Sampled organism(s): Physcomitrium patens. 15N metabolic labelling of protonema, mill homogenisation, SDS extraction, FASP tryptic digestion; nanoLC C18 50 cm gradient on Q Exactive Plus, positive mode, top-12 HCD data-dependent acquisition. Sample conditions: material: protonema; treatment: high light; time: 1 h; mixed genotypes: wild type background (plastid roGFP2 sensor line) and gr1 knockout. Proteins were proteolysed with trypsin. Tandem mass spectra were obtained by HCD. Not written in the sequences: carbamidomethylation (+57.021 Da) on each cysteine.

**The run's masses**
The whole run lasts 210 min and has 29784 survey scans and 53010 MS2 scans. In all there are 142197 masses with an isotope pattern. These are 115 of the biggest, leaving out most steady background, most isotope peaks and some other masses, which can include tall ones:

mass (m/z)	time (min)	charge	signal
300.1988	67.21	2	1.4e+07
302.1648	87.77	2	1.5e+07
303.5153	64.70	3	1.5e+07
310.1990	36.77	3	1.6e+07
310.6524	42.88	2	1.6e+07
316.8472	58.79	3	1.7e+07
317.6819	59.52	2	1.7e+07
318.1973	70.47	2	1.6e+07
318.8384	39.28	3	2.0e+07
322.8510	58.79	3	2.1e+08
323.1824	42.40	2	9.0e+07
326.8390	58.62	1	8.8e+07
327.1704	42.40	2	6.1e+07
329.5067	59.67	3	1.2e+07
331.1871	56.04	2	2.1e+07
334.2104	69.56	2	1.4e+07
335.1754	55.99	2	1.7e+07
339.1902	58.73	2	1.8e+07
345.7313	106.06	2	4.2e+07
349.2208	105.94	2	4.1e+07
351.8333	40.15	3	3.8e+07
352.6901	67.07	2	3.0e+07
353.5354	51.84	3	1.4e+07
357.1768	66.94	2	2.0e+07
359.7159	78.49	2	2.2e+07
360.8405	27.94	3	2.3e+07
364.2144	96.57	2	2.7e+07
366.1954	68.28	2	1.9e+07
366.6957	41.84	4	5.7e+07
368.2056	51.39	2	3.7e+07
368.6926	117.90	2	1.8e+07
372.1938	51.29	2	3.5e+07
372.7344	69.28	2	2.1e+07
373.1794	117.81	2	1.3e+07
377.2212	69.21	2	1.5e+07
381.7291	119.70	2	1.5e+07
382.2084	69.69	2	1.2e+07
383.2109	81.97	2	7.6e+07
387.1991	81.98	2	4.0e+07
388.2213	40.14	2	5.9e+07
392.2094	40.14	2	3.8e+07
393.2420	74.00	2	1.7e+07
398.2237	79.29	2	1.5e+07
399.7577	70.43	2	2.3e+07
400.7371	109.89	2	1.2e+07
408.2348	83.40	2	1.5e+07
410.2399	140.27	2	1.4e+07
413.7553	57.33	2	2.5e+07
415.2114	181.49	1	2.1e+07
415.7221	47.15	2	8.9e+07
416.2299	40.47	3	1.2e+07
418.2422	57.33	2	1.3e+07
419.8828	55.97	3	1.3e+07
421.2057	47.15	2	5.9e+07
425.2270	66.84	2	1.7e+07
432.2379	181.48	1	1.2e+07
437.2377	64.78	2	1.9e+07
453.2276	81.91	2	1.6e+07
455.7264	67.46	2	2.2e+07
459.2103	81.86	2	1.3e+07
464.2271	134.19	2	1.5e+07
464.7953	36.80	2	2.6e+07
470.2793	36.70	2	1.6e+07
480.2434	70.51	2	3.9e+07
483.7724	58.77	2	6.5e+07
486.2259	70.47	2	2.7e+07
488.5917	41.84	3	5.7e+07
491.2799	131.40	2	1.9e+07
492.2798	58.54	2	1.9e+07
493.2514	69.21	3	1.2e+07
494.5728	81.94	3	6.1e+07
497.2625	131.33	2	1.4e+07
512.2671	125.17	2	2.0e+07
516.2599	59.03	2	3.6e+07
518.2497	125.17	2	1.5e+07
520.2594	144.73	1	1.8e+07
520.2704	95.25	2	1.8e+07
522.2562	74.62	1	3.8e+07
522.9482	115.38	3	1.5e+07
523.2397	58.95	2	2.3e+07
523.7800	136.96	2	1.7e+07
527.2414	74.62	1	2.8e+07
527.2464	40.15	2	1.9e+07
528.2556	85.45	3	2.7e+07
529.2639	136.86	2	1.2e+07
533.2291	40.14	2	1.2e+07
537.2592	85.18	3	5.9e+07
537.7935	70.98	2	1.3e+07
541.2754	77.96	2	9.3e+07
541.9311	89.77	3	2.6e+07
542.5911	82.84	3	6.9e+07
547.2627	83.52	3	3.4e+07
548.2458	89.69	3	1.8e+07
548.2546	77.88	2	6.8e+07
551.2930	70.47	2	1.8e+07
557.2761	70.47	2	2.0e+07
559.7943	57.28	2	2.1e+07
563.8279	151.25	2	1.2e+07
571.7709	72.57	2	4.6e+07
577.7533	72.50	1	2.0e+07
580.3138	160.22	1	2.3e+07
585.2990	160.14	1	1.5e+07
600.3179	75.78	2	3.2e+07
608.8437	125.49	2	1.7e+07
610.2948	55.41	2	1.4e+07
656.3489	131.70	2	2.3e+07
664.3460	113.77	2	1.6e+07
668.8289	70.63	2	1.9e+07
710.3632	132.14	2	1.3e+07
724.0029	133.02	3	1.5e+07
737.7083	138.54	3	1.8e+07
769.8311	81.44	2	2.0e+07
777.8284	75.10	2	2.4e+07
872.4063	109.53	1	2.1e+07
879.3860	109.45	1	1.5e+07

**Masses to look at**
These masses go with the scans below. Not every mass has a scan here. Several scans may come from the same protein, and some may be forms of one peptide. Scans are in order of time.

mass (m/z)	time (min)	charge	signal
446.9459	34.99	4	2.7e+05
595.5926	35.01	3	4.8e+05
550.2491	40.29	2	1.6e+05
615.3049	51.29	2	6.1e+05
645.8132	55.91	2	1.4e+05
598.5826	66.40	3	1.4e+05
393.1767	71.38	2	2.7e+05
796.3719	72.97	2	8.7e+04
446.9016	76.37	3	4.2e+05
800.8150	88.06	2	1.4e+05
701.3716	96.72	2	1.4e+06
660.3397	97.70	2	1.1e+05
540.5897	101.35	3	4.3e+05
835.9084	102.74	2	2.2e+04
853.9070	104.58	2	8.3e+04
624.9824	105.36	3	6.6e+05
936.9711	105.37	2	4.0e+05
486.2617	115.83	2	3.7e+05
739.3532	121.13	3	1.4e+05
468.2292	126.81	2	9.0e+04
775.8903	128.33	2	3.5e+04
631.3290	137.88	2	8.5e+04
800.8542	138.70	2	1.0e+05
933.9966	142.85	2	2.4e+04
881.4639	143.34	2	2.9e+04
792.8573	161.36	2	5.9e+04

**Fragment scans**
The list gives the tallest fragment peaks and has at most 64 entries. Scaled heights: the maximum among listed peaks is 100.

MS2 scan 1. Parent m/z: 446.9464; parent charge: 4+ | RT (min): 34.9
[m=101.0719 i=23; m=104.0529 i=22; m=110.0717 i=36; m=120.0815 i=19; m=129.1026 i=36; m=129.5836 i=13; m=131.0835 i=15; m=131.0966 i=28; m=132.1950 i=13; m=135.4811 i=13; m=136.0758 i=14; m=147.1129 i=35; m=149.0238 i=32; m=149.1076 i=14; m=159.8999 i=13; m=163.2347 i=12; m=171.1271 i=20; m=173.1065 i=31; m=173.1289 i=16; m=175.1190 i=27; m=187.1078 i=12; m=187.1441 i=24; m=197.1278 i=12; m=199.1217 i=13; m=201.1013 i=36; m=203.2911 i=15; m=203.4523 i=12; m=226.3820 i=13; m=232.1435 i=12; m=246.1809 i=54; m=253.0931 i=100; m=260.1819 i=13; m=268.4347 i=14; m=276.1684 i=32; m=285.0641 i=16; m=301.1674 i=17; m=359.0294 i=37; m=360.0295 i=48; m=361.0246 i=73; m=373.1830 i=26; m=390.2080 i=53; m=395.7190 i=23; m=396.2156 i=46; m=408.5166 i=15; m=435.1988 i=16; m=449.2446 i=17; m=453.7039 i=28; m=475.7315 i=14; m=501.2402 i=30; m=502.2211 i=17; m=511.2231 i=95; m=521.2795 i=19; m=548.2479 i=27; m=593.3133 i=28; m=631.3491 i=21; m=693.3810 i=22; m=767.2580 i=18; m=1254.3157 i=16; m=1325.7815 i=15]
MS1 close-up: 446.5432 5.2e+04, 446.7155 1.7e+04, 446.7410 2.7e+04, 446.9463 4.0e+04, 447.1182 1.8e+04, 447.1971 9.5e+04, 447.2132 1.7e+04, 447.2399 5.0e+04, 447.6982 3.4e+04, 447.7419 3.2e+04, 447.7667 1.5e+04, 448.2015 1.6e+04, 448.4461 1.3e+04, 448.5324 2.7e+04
What each peak is: 175.1190 y(1); 276.1684 y(2); 390.2080 y(3); 253.0931 b(2); 453.7039 b(9)^2+; 511.2231 b(10)^2+; 129.5836 y(2)-18^2+; 373.1830 y(3)-17; 501.2402 y(4)-17; 435.1988 b(4)-18; 502.2211 b(10)-18^2+; 101.0719 imm. Q; 104.0529 imm. M; 110.0717 imm. H
Match: DHTVSATHGDMDQNTR
Match confidence: 90%
Protein: RNA helicase (LOC112284369, A9SY53)

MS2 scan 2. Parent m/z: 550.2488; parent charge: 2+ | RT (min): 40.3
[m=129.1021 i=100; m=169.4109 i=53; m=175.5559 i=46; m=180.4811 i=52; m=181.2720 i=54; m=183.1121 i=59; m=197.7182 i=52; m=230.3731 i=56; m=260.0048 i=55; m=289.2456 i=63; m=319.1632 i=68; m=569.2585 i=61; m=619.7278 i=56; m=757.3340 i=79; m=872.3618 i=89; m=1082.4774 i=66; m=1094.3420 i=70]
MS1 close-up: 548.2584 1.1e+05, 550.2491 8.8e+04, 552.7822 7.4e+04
What each peak is: 319.1632 y(3); 569.2585 y(5); 757.3340 y(7); 872.3618 y(8); 129.1021 y(1)-18
Match: LNDSTSYDGK
Match confidence: 90%
Protein: Uncharacterized protein (LOC112279263, A0A7I4DEZ7)

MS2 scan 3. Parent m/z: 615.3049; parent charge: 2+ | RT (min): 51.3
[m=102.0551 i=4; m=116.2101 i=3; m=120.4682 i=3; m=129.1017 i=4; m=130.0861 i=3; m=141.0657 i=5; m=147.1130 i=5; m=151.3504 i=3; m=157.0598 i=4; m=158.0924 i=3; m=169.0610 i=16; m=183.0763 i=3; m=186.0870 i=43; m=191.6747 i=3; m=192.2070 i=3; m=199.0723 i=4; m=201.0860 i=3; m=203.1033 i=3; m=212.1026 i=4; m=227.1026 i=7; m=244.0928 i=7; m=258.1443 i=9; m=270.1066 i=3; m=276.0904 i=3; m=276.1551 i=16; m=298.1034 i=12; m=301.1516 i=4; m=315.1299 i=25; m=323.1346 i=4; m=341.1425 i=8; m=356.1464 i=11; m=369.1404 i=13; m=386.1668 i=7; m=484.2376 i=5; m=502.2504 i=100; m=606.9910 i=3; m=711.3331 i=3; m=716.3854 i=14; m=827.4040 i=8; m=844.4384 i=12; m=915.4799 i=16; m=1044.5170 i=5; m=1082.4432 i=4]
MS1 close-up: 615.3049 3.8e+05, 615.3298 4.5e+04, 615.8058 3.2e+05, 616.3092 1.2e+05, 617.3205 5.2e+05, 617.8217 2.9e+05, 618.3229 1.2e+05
What each peak is: 147.1130 y(1); 276.1551 y(2); 502.2504 y(4); 716.3854 y(6); 844.4384 y(7); 915.4799 y(8); 1044.5170 y(9); 186.0870 b(2); 315.1299 b(3); 386.1668 b(4); 129.1017 y(1)-18; 130.0861 y(1)-17; 258.1443 y(2)-18; 484.2376 y(4)-18; 169.0610 b(2)-17; 298.1034 b(3)-17; 369.1404 b(4)-17; 711.3331 b(7)-17; 158.0924 a(2); 183.0763 EA-18 internal; 201.0860 EA internal; 227.1026 PE internal; 244.0928 NE internal; 301.1516 AQT internal; 356.1464 PEE internal; 102.0551 imm. E
Match: ANEAQTIPEEK
Match confidence: 99%
Protein: 60S ribosomal protein L6 (LOC112289157, A9S9Y8)

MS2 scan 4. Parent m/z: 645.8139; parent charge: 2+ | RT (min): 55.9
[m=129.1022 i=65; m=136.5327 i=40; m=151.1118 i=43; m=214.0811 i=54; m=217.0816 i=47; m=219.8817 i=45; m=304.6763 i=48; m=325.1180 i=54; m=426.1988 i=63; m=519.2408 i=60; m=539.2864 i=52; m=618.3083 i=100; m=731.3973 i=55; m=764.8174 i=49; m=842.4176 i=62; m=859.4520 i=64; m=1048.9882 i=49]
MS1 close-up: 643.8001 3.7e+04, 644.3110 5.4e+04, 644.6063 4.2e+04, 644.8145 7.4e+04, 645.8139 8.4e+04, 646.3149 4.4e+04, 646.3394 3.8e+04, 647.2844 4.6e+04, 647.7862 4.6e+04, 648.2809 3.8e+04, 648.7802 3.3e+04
What each peak is: 519.2408 y(4); 618.3083 y(5); 731.3973 y(6); 859.4520 y(7); 129.1022 y(1)-18; 842.4176 y(7)-17; 214.0811 b(3)-18; 217.0816 SE internal
Match: GSSEAQIVEENK
Match confidence: 90%
Protein: AIG1-type G domain-containing protein (LOC112288770, A0A2K1JVD6)

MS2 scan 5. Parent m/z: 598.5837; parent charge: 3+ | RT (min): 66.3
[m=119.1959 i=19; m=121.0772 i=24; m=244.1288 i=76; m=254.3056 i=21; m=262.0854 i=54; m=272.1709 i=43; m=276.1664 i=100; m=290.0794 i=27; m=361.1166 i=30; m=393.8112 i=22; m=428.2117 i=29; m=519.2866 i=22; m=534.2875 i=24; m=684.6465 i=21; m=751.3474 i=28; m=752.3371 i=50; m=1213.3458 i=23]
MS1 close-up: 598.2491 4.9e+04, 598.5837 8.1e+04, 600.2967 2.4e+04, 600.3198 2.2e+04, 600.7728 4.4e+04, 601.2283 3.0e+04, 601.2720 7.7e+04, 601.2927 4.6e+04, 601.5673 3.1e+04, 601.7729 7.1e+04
What each peak is: 276.1664 y(2); 519.2866 y(4); 752.3371 y(13)^2+; 290.0794 b(2); 361.1166 b(3); 262.0854 a(2); 244.1288 DK internal
Match: CEACGSSM[Oxidation]IFDKDTR with an M+1 precursor
Match confidence: 85%
Not ruled out: none of these (15%)
Protein: PGR5-like protein 1A, chloroplastic (LOC112287583, A0A2K1JZ41)

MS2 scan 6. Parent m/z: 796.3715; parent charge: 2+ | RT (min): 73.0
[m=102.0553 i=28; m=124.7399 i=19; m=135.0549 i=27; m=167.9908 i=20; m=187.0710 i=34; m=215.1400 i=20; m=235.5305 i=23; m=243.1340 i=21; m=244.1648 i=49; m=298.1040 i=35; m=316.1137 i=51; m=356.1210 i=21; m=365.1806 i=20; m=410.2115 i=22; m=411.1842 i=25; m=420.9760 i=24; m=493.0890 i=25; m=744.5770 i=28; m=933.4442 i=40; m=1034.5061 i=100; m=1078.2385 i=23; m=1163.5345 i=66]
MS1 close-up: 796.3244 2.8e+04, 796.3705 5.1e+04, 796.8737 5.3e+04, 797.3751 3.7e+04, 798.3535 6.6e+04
What each peak is: 244.1648 y(2); 933.4442 y(9); 1034.5061 y(10); 1163.5345 y(11); 187.0710 b(2); 316.1137 b(3); 298.1040 b(3)-18; 411.1842 b(4)-18; 102.0553 a(1); 215.1400 EL-28 internal; 243.1340 EL internal
Match: EGELETTDEATTAPK
Match confidence: 90%
Protein: AIG1-type G domain-containing protein (LOC112288770, A0A2K1JVD6)

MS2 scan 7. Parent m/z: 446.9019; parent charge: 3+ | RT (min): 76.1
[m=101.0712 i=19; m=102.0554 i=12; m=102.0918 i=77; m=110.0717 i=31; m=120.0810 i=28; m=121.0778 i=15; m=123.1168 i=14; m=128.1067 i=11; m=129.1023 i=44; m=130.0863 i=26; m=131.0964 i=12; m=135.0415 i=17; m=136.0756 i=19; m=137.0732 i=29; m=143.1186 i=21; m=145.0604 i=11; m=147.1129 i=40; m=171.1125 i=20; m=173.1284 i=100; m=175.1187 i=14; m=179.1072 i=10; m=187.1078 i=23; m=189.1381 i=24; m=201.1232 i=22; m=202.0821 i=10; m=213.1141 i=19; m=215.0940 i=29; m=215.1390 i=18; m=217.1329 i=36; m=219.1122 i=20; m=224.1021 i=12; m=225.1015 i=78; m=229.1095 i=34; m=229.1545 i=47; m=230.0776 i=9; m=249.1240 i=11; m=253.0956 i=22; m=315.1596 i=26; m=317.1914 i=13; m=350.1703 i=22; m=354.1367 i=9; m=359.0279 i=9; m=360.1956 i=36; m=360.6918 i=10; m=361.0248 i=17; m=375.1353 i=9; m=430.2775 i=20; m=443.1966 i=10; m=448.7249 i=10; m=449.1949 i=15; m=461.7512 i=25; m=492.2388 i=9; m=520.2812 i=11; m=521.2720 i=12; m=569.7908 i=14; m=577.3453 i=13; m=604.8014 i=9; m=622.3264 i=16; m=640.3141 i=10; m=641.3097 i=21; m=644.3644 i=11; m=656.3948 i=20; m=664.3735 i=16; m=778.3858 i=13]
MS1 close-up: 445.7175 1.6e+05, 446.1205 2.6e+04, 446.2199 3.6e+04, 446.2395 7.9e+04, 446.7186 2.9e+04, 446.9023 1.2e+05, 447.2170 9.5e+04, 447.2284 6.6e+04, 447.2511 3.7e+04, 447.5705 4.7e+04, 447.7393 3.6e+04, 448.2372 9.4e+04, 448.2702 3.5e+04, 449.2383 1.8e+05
What each peak is: 147.1129 y(1); 656.3948 y(6); 461.7512 y(8)^2+; 569.7908 y(10)^2+; 201.1232 b(2); 129.1023 y(1)-18; 130.0863 y(1)-17; 173.1284 a(2); 102.0554 imm. E; 110.0717 imm. H
Match: TVSEHEPLDLAK
Match confidence: 65%
Not ruled out: none of these (35%)
Protein: Uncharacterized protein (LOC112273499, A0A2K1IUW3), if the peptide is right

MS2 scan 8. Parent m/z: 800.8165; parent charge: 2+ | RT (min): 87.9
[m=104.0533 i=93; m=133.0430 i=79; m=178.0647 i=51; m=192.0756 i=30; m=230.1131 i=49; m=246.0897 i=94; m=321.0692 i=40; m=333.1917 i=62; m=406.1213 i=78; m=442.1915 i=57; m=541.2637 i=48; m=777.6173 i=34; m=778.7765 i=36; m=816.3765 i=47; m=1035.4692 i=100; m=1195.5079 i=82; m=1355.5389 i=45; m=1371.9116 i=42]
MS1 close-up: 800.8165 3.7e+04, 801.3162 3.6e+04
What each peak is: 333.1917 y(2); 1035.4692 y(9); 1195.5079 y(10); 1355.5389 y(11); 246.0897 b(2); 406.1213 b(3); 321.0692 CC internal; 104.0533 imm. M; 133.0430 imm. C(cam)
Match: MNCCSQDDSGIWK
Match confidence: 90%
Protein: Iron permease, FTR1-like protein (FTR1, A9U3F7)

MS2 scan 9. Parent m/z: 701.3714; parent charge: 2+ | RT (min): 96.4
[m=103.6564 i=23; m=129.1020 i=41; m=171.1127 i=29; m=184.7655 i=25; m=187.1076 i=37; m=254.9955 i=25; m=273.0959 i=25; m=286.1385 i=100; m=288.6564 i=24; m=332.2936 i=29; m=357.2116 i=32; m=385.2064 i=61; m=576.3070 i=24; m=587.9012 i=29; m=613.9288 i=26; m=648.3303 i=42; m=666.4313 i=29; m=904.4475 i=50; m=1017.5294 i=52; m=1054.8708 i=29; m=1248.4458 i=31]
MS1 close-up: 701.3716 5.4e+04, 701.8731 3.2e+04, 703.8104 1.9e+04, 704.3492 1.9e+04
What each peak is: 648.3303 y(7); 904.4475 y(9); 1017.5294 y(10); 171.1127 b(2); 286.1385 b(3); 385.2064 b(4); 129.1020 y(1)-18; 187.1076 y(2)-17; 357.2116 a(4)
Match: GLDVIQQAQSGTGK
Match confidence: 90%
Protein: RNA helicase (LOC112284369, A9SY53)

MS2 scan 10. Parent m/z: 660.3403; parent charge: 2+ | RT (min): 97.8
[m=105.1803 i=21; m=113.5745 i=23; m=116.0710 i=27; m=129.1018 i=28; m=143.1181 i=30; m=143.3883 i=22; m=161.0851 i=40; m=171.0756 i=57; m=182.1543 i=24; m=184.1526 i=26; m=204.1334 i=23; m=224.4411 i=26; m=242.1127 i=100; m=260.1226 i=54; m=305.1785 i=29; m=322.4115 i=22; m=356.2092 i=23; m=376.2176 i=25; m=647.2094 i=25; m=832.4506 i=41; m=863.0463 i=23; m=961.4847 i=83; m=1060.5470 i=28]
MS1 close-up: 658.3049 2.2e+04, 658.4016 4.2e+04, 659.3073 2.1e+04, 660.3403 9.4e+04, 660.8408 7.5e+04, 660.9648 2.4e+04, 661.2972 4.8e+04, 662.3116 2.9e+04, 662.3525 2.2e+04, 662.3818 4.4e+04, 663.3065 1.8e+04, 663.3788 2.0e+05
What each peak is: 204.1334 y(2); 305.1785 y(3); 376.2176 y(4); 961.4847 y(9); 1060.5470 y(10); 260.1226 b(3); 129.1018 y(1)-18; 171.0756 b(2)-18; 242.1127 b(3)-18
Match: STAVEEVDIATGK
Match confidence: 99%
Protein: Uncharacterized protein (PHYPA_005970, A0A2K1KMS7)

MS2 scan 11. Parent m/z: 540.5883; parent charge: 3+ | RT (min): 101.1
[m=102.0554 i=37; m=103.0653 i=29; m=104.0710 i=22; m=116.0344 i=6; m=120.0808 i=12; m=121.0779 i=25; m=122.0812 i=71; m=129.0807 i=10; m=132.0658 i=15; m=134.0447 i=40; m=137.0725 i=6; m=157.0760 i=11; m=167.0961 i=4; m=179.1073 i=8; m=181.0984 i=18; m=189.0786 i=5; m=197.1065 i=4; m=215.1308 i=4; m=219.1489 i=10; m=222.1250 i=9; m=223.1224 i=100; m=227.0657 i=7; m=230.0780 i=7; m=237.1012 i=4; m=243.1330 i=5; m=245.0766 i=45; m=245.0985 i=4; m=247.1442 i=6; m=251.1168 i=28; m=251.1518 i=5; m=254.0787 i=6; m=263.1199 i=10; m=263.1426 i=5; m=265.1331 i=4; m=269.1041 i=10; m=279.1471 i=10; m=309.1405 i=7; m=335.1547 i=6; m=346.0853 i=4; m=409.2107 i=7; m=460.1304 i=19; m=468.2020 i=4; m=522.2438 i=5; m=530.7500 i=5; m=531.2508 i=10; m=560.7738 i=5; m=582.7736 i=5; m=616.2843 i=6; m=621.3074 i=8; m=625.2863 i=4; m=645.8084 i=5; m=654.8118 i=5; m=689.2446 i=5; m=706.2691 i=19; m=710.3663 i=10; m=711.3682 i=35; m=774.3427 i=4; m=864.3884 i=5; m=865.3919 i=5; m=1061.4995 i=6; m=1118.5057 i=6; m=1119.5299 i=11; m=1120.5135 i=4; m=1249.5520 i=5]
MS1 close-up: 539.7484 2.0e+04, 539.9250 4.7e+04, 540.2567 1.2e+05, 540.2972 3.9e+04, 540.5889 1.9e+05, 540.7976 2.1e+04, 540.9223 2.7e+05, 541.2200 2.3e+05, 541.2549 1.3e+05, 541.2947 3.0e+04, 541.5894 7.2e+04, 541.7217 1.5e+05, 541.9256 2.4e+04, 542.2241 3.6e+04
What each peak is: nothing assigned
Match: unknown

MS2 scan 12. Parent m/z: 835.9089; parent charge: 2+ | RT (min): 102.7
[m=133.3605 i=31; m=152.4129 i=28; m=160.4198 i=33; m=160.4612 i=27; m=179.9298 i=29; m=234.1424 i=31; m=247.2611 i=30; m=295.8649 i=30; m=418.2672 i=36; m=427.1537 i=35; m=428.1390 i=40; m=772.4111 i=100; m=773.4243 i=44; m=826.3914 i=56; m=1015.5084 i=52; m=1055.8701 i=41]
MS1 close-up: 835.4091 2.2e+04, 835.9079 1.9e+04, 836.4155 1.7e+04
What each peak is: 234.1424 y(2); 418.2672 y(4); 772.4111 y(7); 1015.5084 y(9); 427.1537 b(4)-18; 428.1390 b(4)-17; 826.3914 precursor-18^2+
Match: QSDNPLNEPQEIASK with an M+1 precursor
Match confidence: 90%
Protein: anthranilate synthase (LOC112282753, A0A2K1KL88)

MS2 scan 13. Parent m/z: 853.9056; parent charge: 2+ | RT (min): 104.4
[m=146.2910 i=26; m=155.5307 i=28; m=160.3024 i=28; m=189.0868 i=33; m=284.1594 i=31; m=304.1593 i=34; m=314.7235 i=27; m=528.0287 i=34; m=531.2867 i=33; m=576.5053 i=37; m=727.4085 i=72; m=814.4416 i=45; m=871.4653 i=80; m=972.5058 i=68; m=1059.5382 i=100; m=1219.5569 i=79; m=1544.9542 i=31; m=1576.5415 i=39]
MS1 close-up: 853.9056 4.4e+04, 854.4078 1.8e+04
What each peak is: 304.1593 y(2); 531.2867 y(4); 727.4085 y(6); 814.4416 y(7); 871.4653 y(8); 972.5058 y(9); 1059.5382 y(10); 1219.5569 y(11); 189.0868 b(2); 284.1594 b(3)-18
Match: TSLGECSTGSPVNLER
Match confidence: 99%
Protein: Riboflavin synthase (LOC112274440, A0A2K1L287)

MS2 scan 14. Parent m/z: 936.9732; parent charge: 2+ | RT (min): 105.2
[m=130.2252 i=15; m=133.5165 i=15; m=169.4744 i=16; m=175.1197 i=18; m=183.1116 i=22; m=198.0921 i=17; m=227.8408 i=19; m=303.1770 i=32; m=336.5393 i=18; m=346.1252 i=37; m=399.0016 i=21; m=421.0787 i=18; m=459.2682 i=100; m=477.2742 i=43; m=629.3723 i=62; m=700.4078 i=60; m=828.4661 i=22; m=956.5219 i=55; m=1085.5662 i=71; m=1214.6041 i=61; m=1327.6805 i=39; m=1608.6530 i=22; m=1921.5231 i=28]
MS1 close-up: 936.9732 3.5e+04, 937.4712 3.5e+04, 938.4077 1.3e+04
What each peak is: 175.1197 y(1); 303.1770 y(2); 459.2682 y(4); 629.3723 y(6); 700.4078 y(7); 828.4661 y(8); 956.5219 y(9); 1085.5662 y(10); 1214.6041 y(11); 1327.6805 y(12); 183.1116 b(2)-18; 346.1252 TED internal
Match: VTEDTLEEQQAGIGVQR
Match confidence: 99%
Protein: Iron permease, FTR1-like protein (FTR1, A9U3F7)

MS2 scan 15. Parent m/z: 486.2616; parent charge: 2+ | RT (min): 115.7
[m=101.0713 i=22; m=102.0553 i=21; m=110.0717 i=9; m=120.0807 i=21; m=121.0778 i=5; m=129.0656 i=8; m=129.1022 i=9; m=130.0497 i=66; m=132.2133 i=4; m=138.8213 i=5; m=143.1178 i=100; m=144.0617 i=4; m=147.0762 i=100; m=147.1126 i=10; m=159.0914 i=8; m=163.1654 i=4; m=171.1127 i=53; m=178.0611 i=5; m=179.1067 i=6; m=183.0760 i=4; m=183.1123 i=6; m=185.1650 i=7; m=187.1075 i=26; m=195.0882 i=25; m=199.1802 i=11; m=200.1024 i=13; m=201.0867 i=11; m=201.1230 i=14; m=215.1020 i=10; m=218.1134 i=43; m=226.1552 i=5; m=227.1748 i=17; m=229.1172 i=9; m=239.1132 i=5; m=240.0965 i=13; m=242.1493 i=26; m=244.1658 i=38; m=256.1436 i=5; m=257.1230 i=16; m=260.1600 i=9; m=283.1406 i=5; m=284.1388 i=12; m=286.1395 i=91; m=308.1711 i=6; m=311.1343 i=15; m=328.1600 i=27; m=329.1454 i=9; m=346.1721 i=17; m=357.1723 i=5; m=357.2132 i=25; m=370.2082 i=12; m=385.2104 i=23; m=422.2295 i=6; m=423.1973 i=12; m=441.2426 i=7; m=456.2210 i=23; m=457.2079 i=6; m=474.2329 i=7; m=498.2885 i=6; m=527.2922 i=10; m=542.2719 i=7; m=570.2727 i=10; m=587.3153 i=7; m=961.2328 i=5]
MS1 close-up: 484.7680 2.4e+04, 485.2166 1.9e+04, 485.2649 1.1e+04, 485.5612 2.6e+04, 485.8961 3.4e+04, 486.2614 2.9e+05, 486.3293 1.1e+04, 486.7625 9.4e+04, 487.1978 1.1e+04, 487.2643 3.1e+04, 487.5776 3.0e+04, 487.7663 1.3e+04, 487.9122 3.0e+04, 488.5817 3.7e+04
Compared with scan 9, this peptide measures about 430.22 Da lighter. Shared peaks include that scan's b(2), b(3) and b(4). Shifted by that mass: that scan's y(7) to 218.1134 (y(2) here), y(9) to 474.2329 (y(4) here), y(10) to 587.3153 (y(5) here).
What each peak is: 147.0762 y(1); 218.1134 y(2); 346.1721 y(3); 474.2329 y(4); 587.3153 y(5); 171.1127 b(2); 286.1395 b(3); 385.2104 b(4); 498.2885 b(5); 129.0656 y(1)-18; 130.0497 y(1)-17; 200.1024 y(2)-18; 201.0867 y(2)-17; 328.1600 y(3)-18; 329.1454 y(3)-17; 456.2210 y(4)-18; 457.2079 y(4)-17; 143.1178 a(2); 357.2132 a(4); 187.1075 DV-28 internal; 201.1230 LD-28 internal; 215.1020 DV internal; 229.1172 LD internal; 242.1493 IQ internal; 257.1230 QQ internal; 370.2082 IQQ internal; 441.2426 IQQA internal; 101.0713 imm. Q
Match: GLDVIQQAQ
Match confidence: 99%
Protein: RNA helicase (LOC112284369, A9SY53)

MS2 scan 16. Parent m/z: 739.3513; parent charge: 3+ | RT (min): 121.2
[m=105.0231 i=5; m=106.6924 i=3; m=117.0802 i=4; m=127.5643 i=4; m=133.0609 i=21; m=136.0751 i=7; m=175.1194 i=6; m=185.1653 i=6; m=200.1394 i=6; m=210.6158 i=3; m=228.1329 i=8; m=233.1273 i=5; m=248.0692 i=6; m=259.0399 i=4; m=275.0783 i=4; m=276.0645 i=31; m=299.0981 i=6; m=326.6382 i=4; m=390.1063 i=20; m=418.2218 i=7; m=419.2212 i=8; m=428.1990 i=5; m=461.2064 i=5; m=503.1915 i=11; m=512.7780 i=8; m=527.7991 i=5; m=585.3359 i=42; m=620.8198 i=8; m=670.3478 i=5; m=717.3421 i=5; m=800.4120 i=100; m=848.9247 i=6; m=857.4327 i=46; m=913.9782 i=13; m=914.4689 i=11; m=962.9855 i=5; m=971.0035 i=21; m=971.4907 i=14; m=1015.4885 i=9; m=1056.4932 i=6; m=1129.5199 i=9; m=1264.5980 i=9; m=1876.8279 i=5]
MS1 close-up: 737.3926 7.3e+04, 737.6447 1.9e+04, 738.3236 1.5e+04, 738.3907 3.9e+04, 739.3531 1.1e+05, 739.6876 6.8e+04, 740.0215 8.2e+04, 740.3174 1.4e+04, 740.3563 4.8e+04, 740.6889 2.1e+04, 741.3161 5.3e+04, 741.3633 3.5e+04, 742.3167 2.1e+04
What each peak is: 175.1194 y(1); 585.3359 y(5); 512.7780 y(9)^2+; 620.8198 y(11)^2+; 670.3478 y(12)^2+; 800.4120 y(14)^2+; 857.4327 y(15)^2+; 913.9782 y(16)^2+; 971.0035 y(17)^2+; 276.0645 b(2); 390.1063 b(3); 503.1915 b(4); 848.9247 y(15)-17^2+; 248.0692 a(2); 200.1394 NL-28 internal; 228.1329 NL internal; 136.0751 imm. Y
Match: DCNLNPYVSEPARDPELAR
Match confidence: 99%
Protein: Uncharacterized protein (LOC112279263, A0A7I4DEZ7)

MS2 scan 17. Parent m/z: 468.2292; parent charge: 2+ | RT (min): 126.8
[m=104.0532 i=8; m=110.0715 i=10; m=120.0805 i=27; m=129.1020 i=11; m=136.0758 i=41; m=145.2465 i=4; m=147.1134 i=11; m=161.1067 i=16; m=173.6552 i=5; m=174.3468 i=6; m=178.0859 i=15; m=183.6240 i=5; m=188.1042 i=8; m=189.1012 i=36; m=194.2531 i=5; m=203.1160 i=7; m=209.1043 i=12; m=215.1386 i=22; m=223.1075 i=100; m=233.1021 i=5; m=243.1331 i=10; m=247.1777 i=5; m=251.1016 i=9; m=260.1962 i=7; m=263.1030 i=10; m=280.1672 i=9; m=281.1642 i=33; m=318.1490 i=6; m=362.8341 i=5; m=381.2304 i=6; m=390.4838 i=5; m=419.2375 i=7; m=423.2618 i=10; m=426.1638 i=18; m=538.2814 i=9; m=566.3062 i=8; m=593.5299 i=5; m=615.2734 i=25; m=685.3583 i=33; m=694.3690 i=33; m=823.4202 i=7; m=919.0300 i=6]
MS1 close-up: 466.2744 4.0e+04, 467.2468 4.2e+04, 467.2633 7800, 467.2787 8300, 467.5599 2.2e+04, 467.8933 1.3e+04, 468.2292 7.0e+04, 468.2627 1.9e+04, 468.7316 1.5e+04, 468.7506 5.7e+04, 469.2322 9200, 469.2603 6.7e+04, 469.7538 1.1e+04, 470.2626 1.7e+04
What each peak is: 147.1134 y(1); 260.1962 y(2); 423.2618 y(3); 538.2814 y(4); 685.3583 y(5); 251.1016 b(2); 129.1020 y(1)-18; 223.1075 a(2); 426.1638 YFD internal; 120.0805 imm. F; 136.0758 imm. Y
Match: SYFDYIK
Match confidence: 98%
Protein: Uncharacterized protein (LOC112273499, A0A2K1IUW3)

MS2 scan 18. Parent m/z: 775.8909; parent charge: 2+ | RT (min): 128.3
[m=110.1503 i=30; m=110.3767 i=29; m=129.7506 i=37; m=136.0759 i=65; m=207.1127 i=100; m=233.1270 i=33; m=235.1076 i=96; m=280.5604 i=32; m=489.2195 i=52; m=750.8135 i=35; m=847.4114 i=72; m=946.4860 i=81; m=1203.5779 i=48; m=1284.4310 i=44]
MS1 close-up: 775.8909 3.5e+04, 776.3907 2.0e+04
What each peak is: 847.4114 y(7); 946.4860 y(8); 1203.5779 y(11); 235.1076 b(2); 207.1127 a(2); 136.0759 imm. Y
Match: AYLDAAVQDEISQK
Match confidence: 90%
Protein: W2 domain-containing protein (LOC112282474, A0A2K1KKD7)

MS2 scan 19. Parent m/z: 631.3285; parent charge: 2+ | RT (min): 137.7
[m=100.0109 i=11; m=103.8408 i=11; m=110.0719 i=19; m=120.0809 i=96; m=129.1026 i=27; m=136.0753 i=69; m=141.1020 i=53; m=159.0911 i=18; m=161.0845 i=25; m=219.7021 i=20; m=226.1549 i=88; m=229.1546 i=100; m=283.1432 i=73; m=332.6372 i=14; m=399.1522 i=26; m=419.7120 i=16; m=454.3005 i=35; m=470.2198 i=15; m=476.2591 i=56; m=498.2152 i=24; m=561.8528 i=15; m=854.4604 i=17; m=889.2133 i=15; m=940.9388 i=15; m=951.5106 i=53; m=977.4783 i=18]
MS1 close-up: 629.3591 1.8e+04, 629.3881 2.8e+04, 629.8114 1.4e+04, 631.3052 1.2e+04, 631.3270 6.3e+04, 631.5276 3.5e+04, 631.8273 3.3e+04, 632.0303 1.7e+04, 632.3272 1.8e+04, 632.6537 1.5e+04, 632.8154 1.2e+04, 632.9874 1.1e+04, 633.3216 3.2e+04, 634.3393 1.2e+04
What each peak is: 229.1546 y(2); 454.3005 y(4); 854.4604 y(8); 951.5106 y(9); 476.2591 y(9)^2+; 283.1432 a(2); 226.1549 PK internal; 399.1522 PADD internal; 498.2152 PADDV internal; 120.0809 imm. F; 136.0753 imm. Y
Match: FYPADDVPKPL
Match confidence: 85%
Not ruled out: none of these (15%)
Protein: 60S ribosomal protein L6 (LOC112289157, A9S9Y8)

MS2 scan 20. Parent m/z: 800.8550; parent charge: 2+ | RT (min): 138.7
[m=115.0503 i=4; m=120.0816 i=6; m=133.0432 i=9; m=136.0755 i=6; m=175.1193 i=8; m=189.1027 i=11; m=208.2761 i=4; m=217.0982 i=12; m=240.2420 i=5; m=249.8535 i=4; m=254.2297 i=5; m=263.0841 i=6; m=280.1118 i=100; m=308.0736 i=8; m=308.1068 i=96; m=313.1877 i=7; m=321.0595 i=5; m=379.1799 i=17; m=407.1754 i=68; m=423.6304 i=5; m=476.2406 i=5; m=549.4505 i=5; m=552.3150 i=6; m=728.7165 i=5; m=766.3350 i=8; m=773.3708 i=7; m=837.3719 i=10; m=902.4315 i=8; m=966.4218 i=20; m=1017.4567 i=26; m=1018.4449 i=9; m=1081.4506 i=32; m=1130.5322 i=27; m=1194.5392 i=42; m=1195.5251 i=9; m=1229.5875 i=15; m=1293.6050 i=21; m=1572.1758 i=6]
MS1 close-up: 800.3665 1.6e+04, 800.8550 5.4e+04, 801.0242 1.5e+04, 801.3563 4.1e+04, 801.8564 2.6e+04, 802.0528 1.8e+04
What each peak is: 175.1193 y(1); 766.3350 y(6); 837.3719 y(7); 966.4218 y(8); 1081.4506 y(9); 1194.5392 y(10); 1293.6050 y(11); 308.1068 b(2); 407.1754 b(3); 1017.4567 y(9)-64; 1130.5322 y(10)-64; 133.0432 a(1); 280.1118 a(2); 379.1799 a(3); 120.0816 imm. F
Match: CFVLDEADEM[Oxidation]LSR
Match confidence: 99%
Protein: RNA helicase (LOC112284369, A9SY53)

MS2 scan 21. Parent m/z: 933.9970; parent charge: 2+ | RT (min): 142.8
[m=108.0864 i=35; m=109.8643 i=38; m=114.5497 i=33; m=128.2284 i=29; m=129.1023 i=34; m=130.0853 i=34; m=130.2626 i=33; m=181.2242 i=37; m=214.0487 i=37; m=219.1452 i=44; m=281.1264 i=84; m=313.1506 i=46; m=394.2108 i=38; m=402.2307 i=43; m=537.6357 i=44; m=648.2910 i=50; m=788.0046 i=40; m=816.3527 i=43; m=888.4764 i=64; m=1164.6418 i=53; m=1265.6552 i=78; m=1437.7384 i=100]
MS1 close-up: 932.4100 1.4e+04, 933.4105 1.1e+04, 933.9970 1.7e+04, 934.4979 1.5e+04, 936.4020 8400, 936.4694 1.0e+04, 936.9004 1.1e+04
What each peak is: 888.4764 y(9); 1164.6418 y(11); 1265.6552 y(12); 1437.7384 y(14); 129.1023 y(1)-18; 130.0853 y(1)-17; 313.1506 b(4)-18
Match: TTAGVTATYLNDTIAAGVK
Match confidence: 60%
Not ruled out: none of these (40%)
Protein: AIG1-type G domain-containing protein (LOC112288770, A0A2K1JVD6) (or a close relative), if the peptide is right

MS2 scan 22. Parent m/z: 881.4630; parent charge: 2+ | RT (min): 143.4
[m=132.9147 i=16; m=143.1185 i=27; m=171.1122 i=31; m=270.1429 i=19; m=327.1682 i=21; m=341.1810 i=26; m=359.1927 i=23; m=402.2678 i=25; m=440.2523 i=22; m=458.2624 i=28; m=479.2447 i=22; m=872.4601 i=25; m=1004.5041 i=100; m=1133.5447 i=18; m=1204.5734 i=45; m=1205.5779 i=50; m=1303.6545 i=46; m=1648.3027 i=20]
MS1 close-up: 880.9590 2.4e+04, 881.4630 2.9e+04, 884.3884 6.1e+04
What each peak is: 402.2678 y(4); 1004.5041 y(9); 1133.5447 y(10); 1204.5734 y(11); 1303.6545 y(12); 171.1122 b(2); 458.2624 b(5); 327.1682 b(4)-18; 440.2523 b(5)-18; 143.1185 a(2); 872.4601 precursor-17^2+; 1205.5779 y(11) iso1
Match: AVSSLVAEPENFDVGVK with an M+1 precursor
Match confidence: 90%
Protein: AIG1-type G domain-containing protein (LOC112288770, A0A2K1JVD6)

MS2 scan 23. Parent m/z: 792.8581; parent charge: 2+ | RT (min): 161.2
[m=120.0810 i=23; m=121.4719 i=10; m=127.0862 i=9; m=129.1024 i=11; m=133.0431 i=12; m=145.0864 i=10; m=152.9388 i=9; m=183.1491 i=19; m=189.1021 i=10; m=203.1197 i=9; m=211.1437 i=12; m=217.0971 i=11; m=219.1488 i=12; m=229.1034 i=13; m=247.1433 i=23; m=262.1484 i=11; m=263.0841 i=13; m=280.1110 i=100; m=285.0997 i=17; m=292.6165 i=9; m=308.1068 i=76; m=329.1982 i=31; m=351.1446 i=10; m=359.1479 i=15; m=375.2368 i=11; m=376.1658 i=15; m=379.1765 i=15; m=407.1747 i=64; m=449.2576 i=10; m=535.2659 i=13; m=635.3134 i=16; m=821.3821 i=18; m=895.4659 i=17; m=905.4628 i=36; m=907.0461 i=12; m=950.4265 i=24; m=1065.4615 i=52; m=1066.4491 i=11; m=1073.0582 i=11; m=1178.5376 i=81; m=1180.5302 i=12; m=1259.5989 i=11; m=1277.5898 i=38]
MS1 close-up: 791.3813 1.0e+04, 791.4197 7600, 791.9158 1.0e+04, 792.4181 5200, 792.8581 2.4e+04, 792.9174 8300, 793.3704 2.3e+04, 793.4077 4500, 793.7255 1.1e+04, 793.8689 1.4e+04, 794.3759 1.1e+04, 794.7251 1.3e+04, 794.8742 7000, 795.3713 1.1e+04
Against scan 20, the neutral mass is about 15.99 Da lighter. Recurring here: scan 20's b(2) and b(3). Shifted by that mass: scan 20's y(7) to 821.3821, y(8) to 950.4265, y(9) to 1065.4615, y(10) to 1178.5376, y(11) to 1277.5898.
What each peak is: 262.1484 y(2); 375.2368 y(3); 635.3134 y(5); 821.3821 y(7); 950.4265 y(8); 1065.4615 y(9); 1178.5376 y(10); 1277.5898 y(11); 308.1068 b(2); 407.1747 b(3); 1259.5989 y(11)-18; 133.0431 a(1); 280.1110 a(2); 379.1765 a(3); 219.1488 FV-28 internal; 247.1433 FV internal; 120.0810 imm. F
Match: CFVLDEADEMLSR
Match confidence: 99%
Protein: RNA helicase (LOC112284369, A9SY53)

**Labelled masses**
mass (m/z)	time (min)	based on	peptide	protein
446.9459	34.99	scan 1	DHTVSATHGDMDQNTR	RNA helicase (A9SY53)
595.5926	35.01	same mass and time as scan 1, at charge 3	DHTVSATHGDMDQNTR	RNA helicase (A9SY53)
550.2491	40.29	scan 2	LNDSTSYDGK	Uncharacterized protein (A0A7I4DEZ7)
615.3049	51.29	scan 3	ANEAQTIPEEK	60S ribosomal protein L6 (A9S9Y8)
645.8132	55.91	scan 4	GSSEAQIVEENK	AIG1-type G domain-containing protein (A0A2K1JVD6)
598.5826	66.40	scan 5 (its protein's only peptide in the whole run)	CEACGSSM[Oxidation]IFDKDTR with an M+1 precursor	PGR5-like protein 1A, chloroplastic (A0A2K1JZ41) (rests on one peptide)
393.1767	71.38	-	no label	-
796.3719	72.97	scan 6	EGELETTDEATTAPK	AIG1-type G domain-containing protein (A0A2K1JVD6)
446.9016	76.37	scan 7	TVSEHEPLDLAK (uncertain)	Uncharacterized protein (A0A2K1IUW3), if the peptide is right
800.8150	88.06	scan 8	MNCCSQDDSGIWK	FTR1
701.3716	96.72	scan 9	GLDVIQQAQSGTGK	RNA helicase (A9SY53)
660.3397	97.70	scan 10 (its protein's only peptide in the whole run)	STAVEEVDIATGK	Uncharacterized protein (A0A2K1KMS7) (rests on one peptide)
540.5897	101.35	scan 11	no label	-
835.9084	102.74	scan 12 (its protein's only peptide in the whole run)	QSDNPLNEPQEIASK with an M+1 precursor	anthranilate synthase (A0A2K1KL88) (rests on one peptide)
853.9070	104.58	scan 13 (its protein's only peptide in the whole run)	TSLGECSTGSPVNLER	Riboflavin synthase (A0A2K1L287) (rests on one peptide)
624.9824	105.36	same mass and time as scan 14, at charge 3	VTEDTLEEQQAGIGVQR	FTR1
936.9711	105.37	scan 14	VTEDTLEEQQAGIGVQR	FTR1
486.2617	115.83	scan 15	GLDVIQQAQ	RNA helicase (A9SY53)
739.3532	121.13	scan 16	DCNLNPYVSEPARDPELAR	Uncharacterized protein (A0A7I4DEZ7)
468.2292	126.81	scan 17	SYFDYIK	Uncharacterized protein (A0A2K1IUW3)
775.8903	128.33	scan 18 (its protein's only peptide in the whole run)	AYLDAAVQDEISQK	W2 domain-containing protein (A0A2K1KKD7) (rests on one peptide)
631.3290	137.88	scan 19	FYPADDVPKPL	60S ribosomal protein L6 (A9S9Y8)
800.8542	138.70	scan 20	CFVLDEADEM[Oxidation]LSR	RNA helicase (A9SY53)
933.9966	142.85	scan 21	TTAGVTATYLNDTIAAGVK (uncertain)	AIG1-type G domain-containing protein (A0A2K1JVD6) (or a close relative), if the peptide is right
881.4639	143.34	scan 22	AVSSLVAEPENFDVGVK with an M+1 precursor	AIG1-type G domain-containing protein (A0A2K1JVD6)
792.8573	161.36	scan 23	CFVLDEADEMLSR	RNA helicase (A9SY53)

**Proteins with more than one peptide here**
- Scans 1, 9, 15, 20 and 23: 4 peptides of RNA helicase (LOC112284369, A9SY53). These scans cover residues 77-90, 185-197 and 303-318 of its 413 residues.
- Scans 2 and 16: 2 peptides of Uncharacterized protein (LOC112279263, A0A7I4DEZ7). These scans cover residues 205-214 and 305-323 of its 336 residues.
- Scans 3 and 19: 2 peptides of 60S ribosomal protein L6 (LOC112289157, A9S9Y8). These scans cover residues 59-69 and 176-186 of its 228 residues.
- Scans 4, 6 and 22: 3 peptides of AIG1-type G domain-containing protein (LOC112288770, A0A2K1JVD6). These scans cover residues 351-367, 384-398 and 577-588 of its 1488 residues. Scan 21 may belong here too.
- Scans 8 and 14: 2 peptides of Iron permease, FTR1-like protein (FTR1, A9U3F7). These scans cover residues 121-137 and 241-253 of its 303 residues.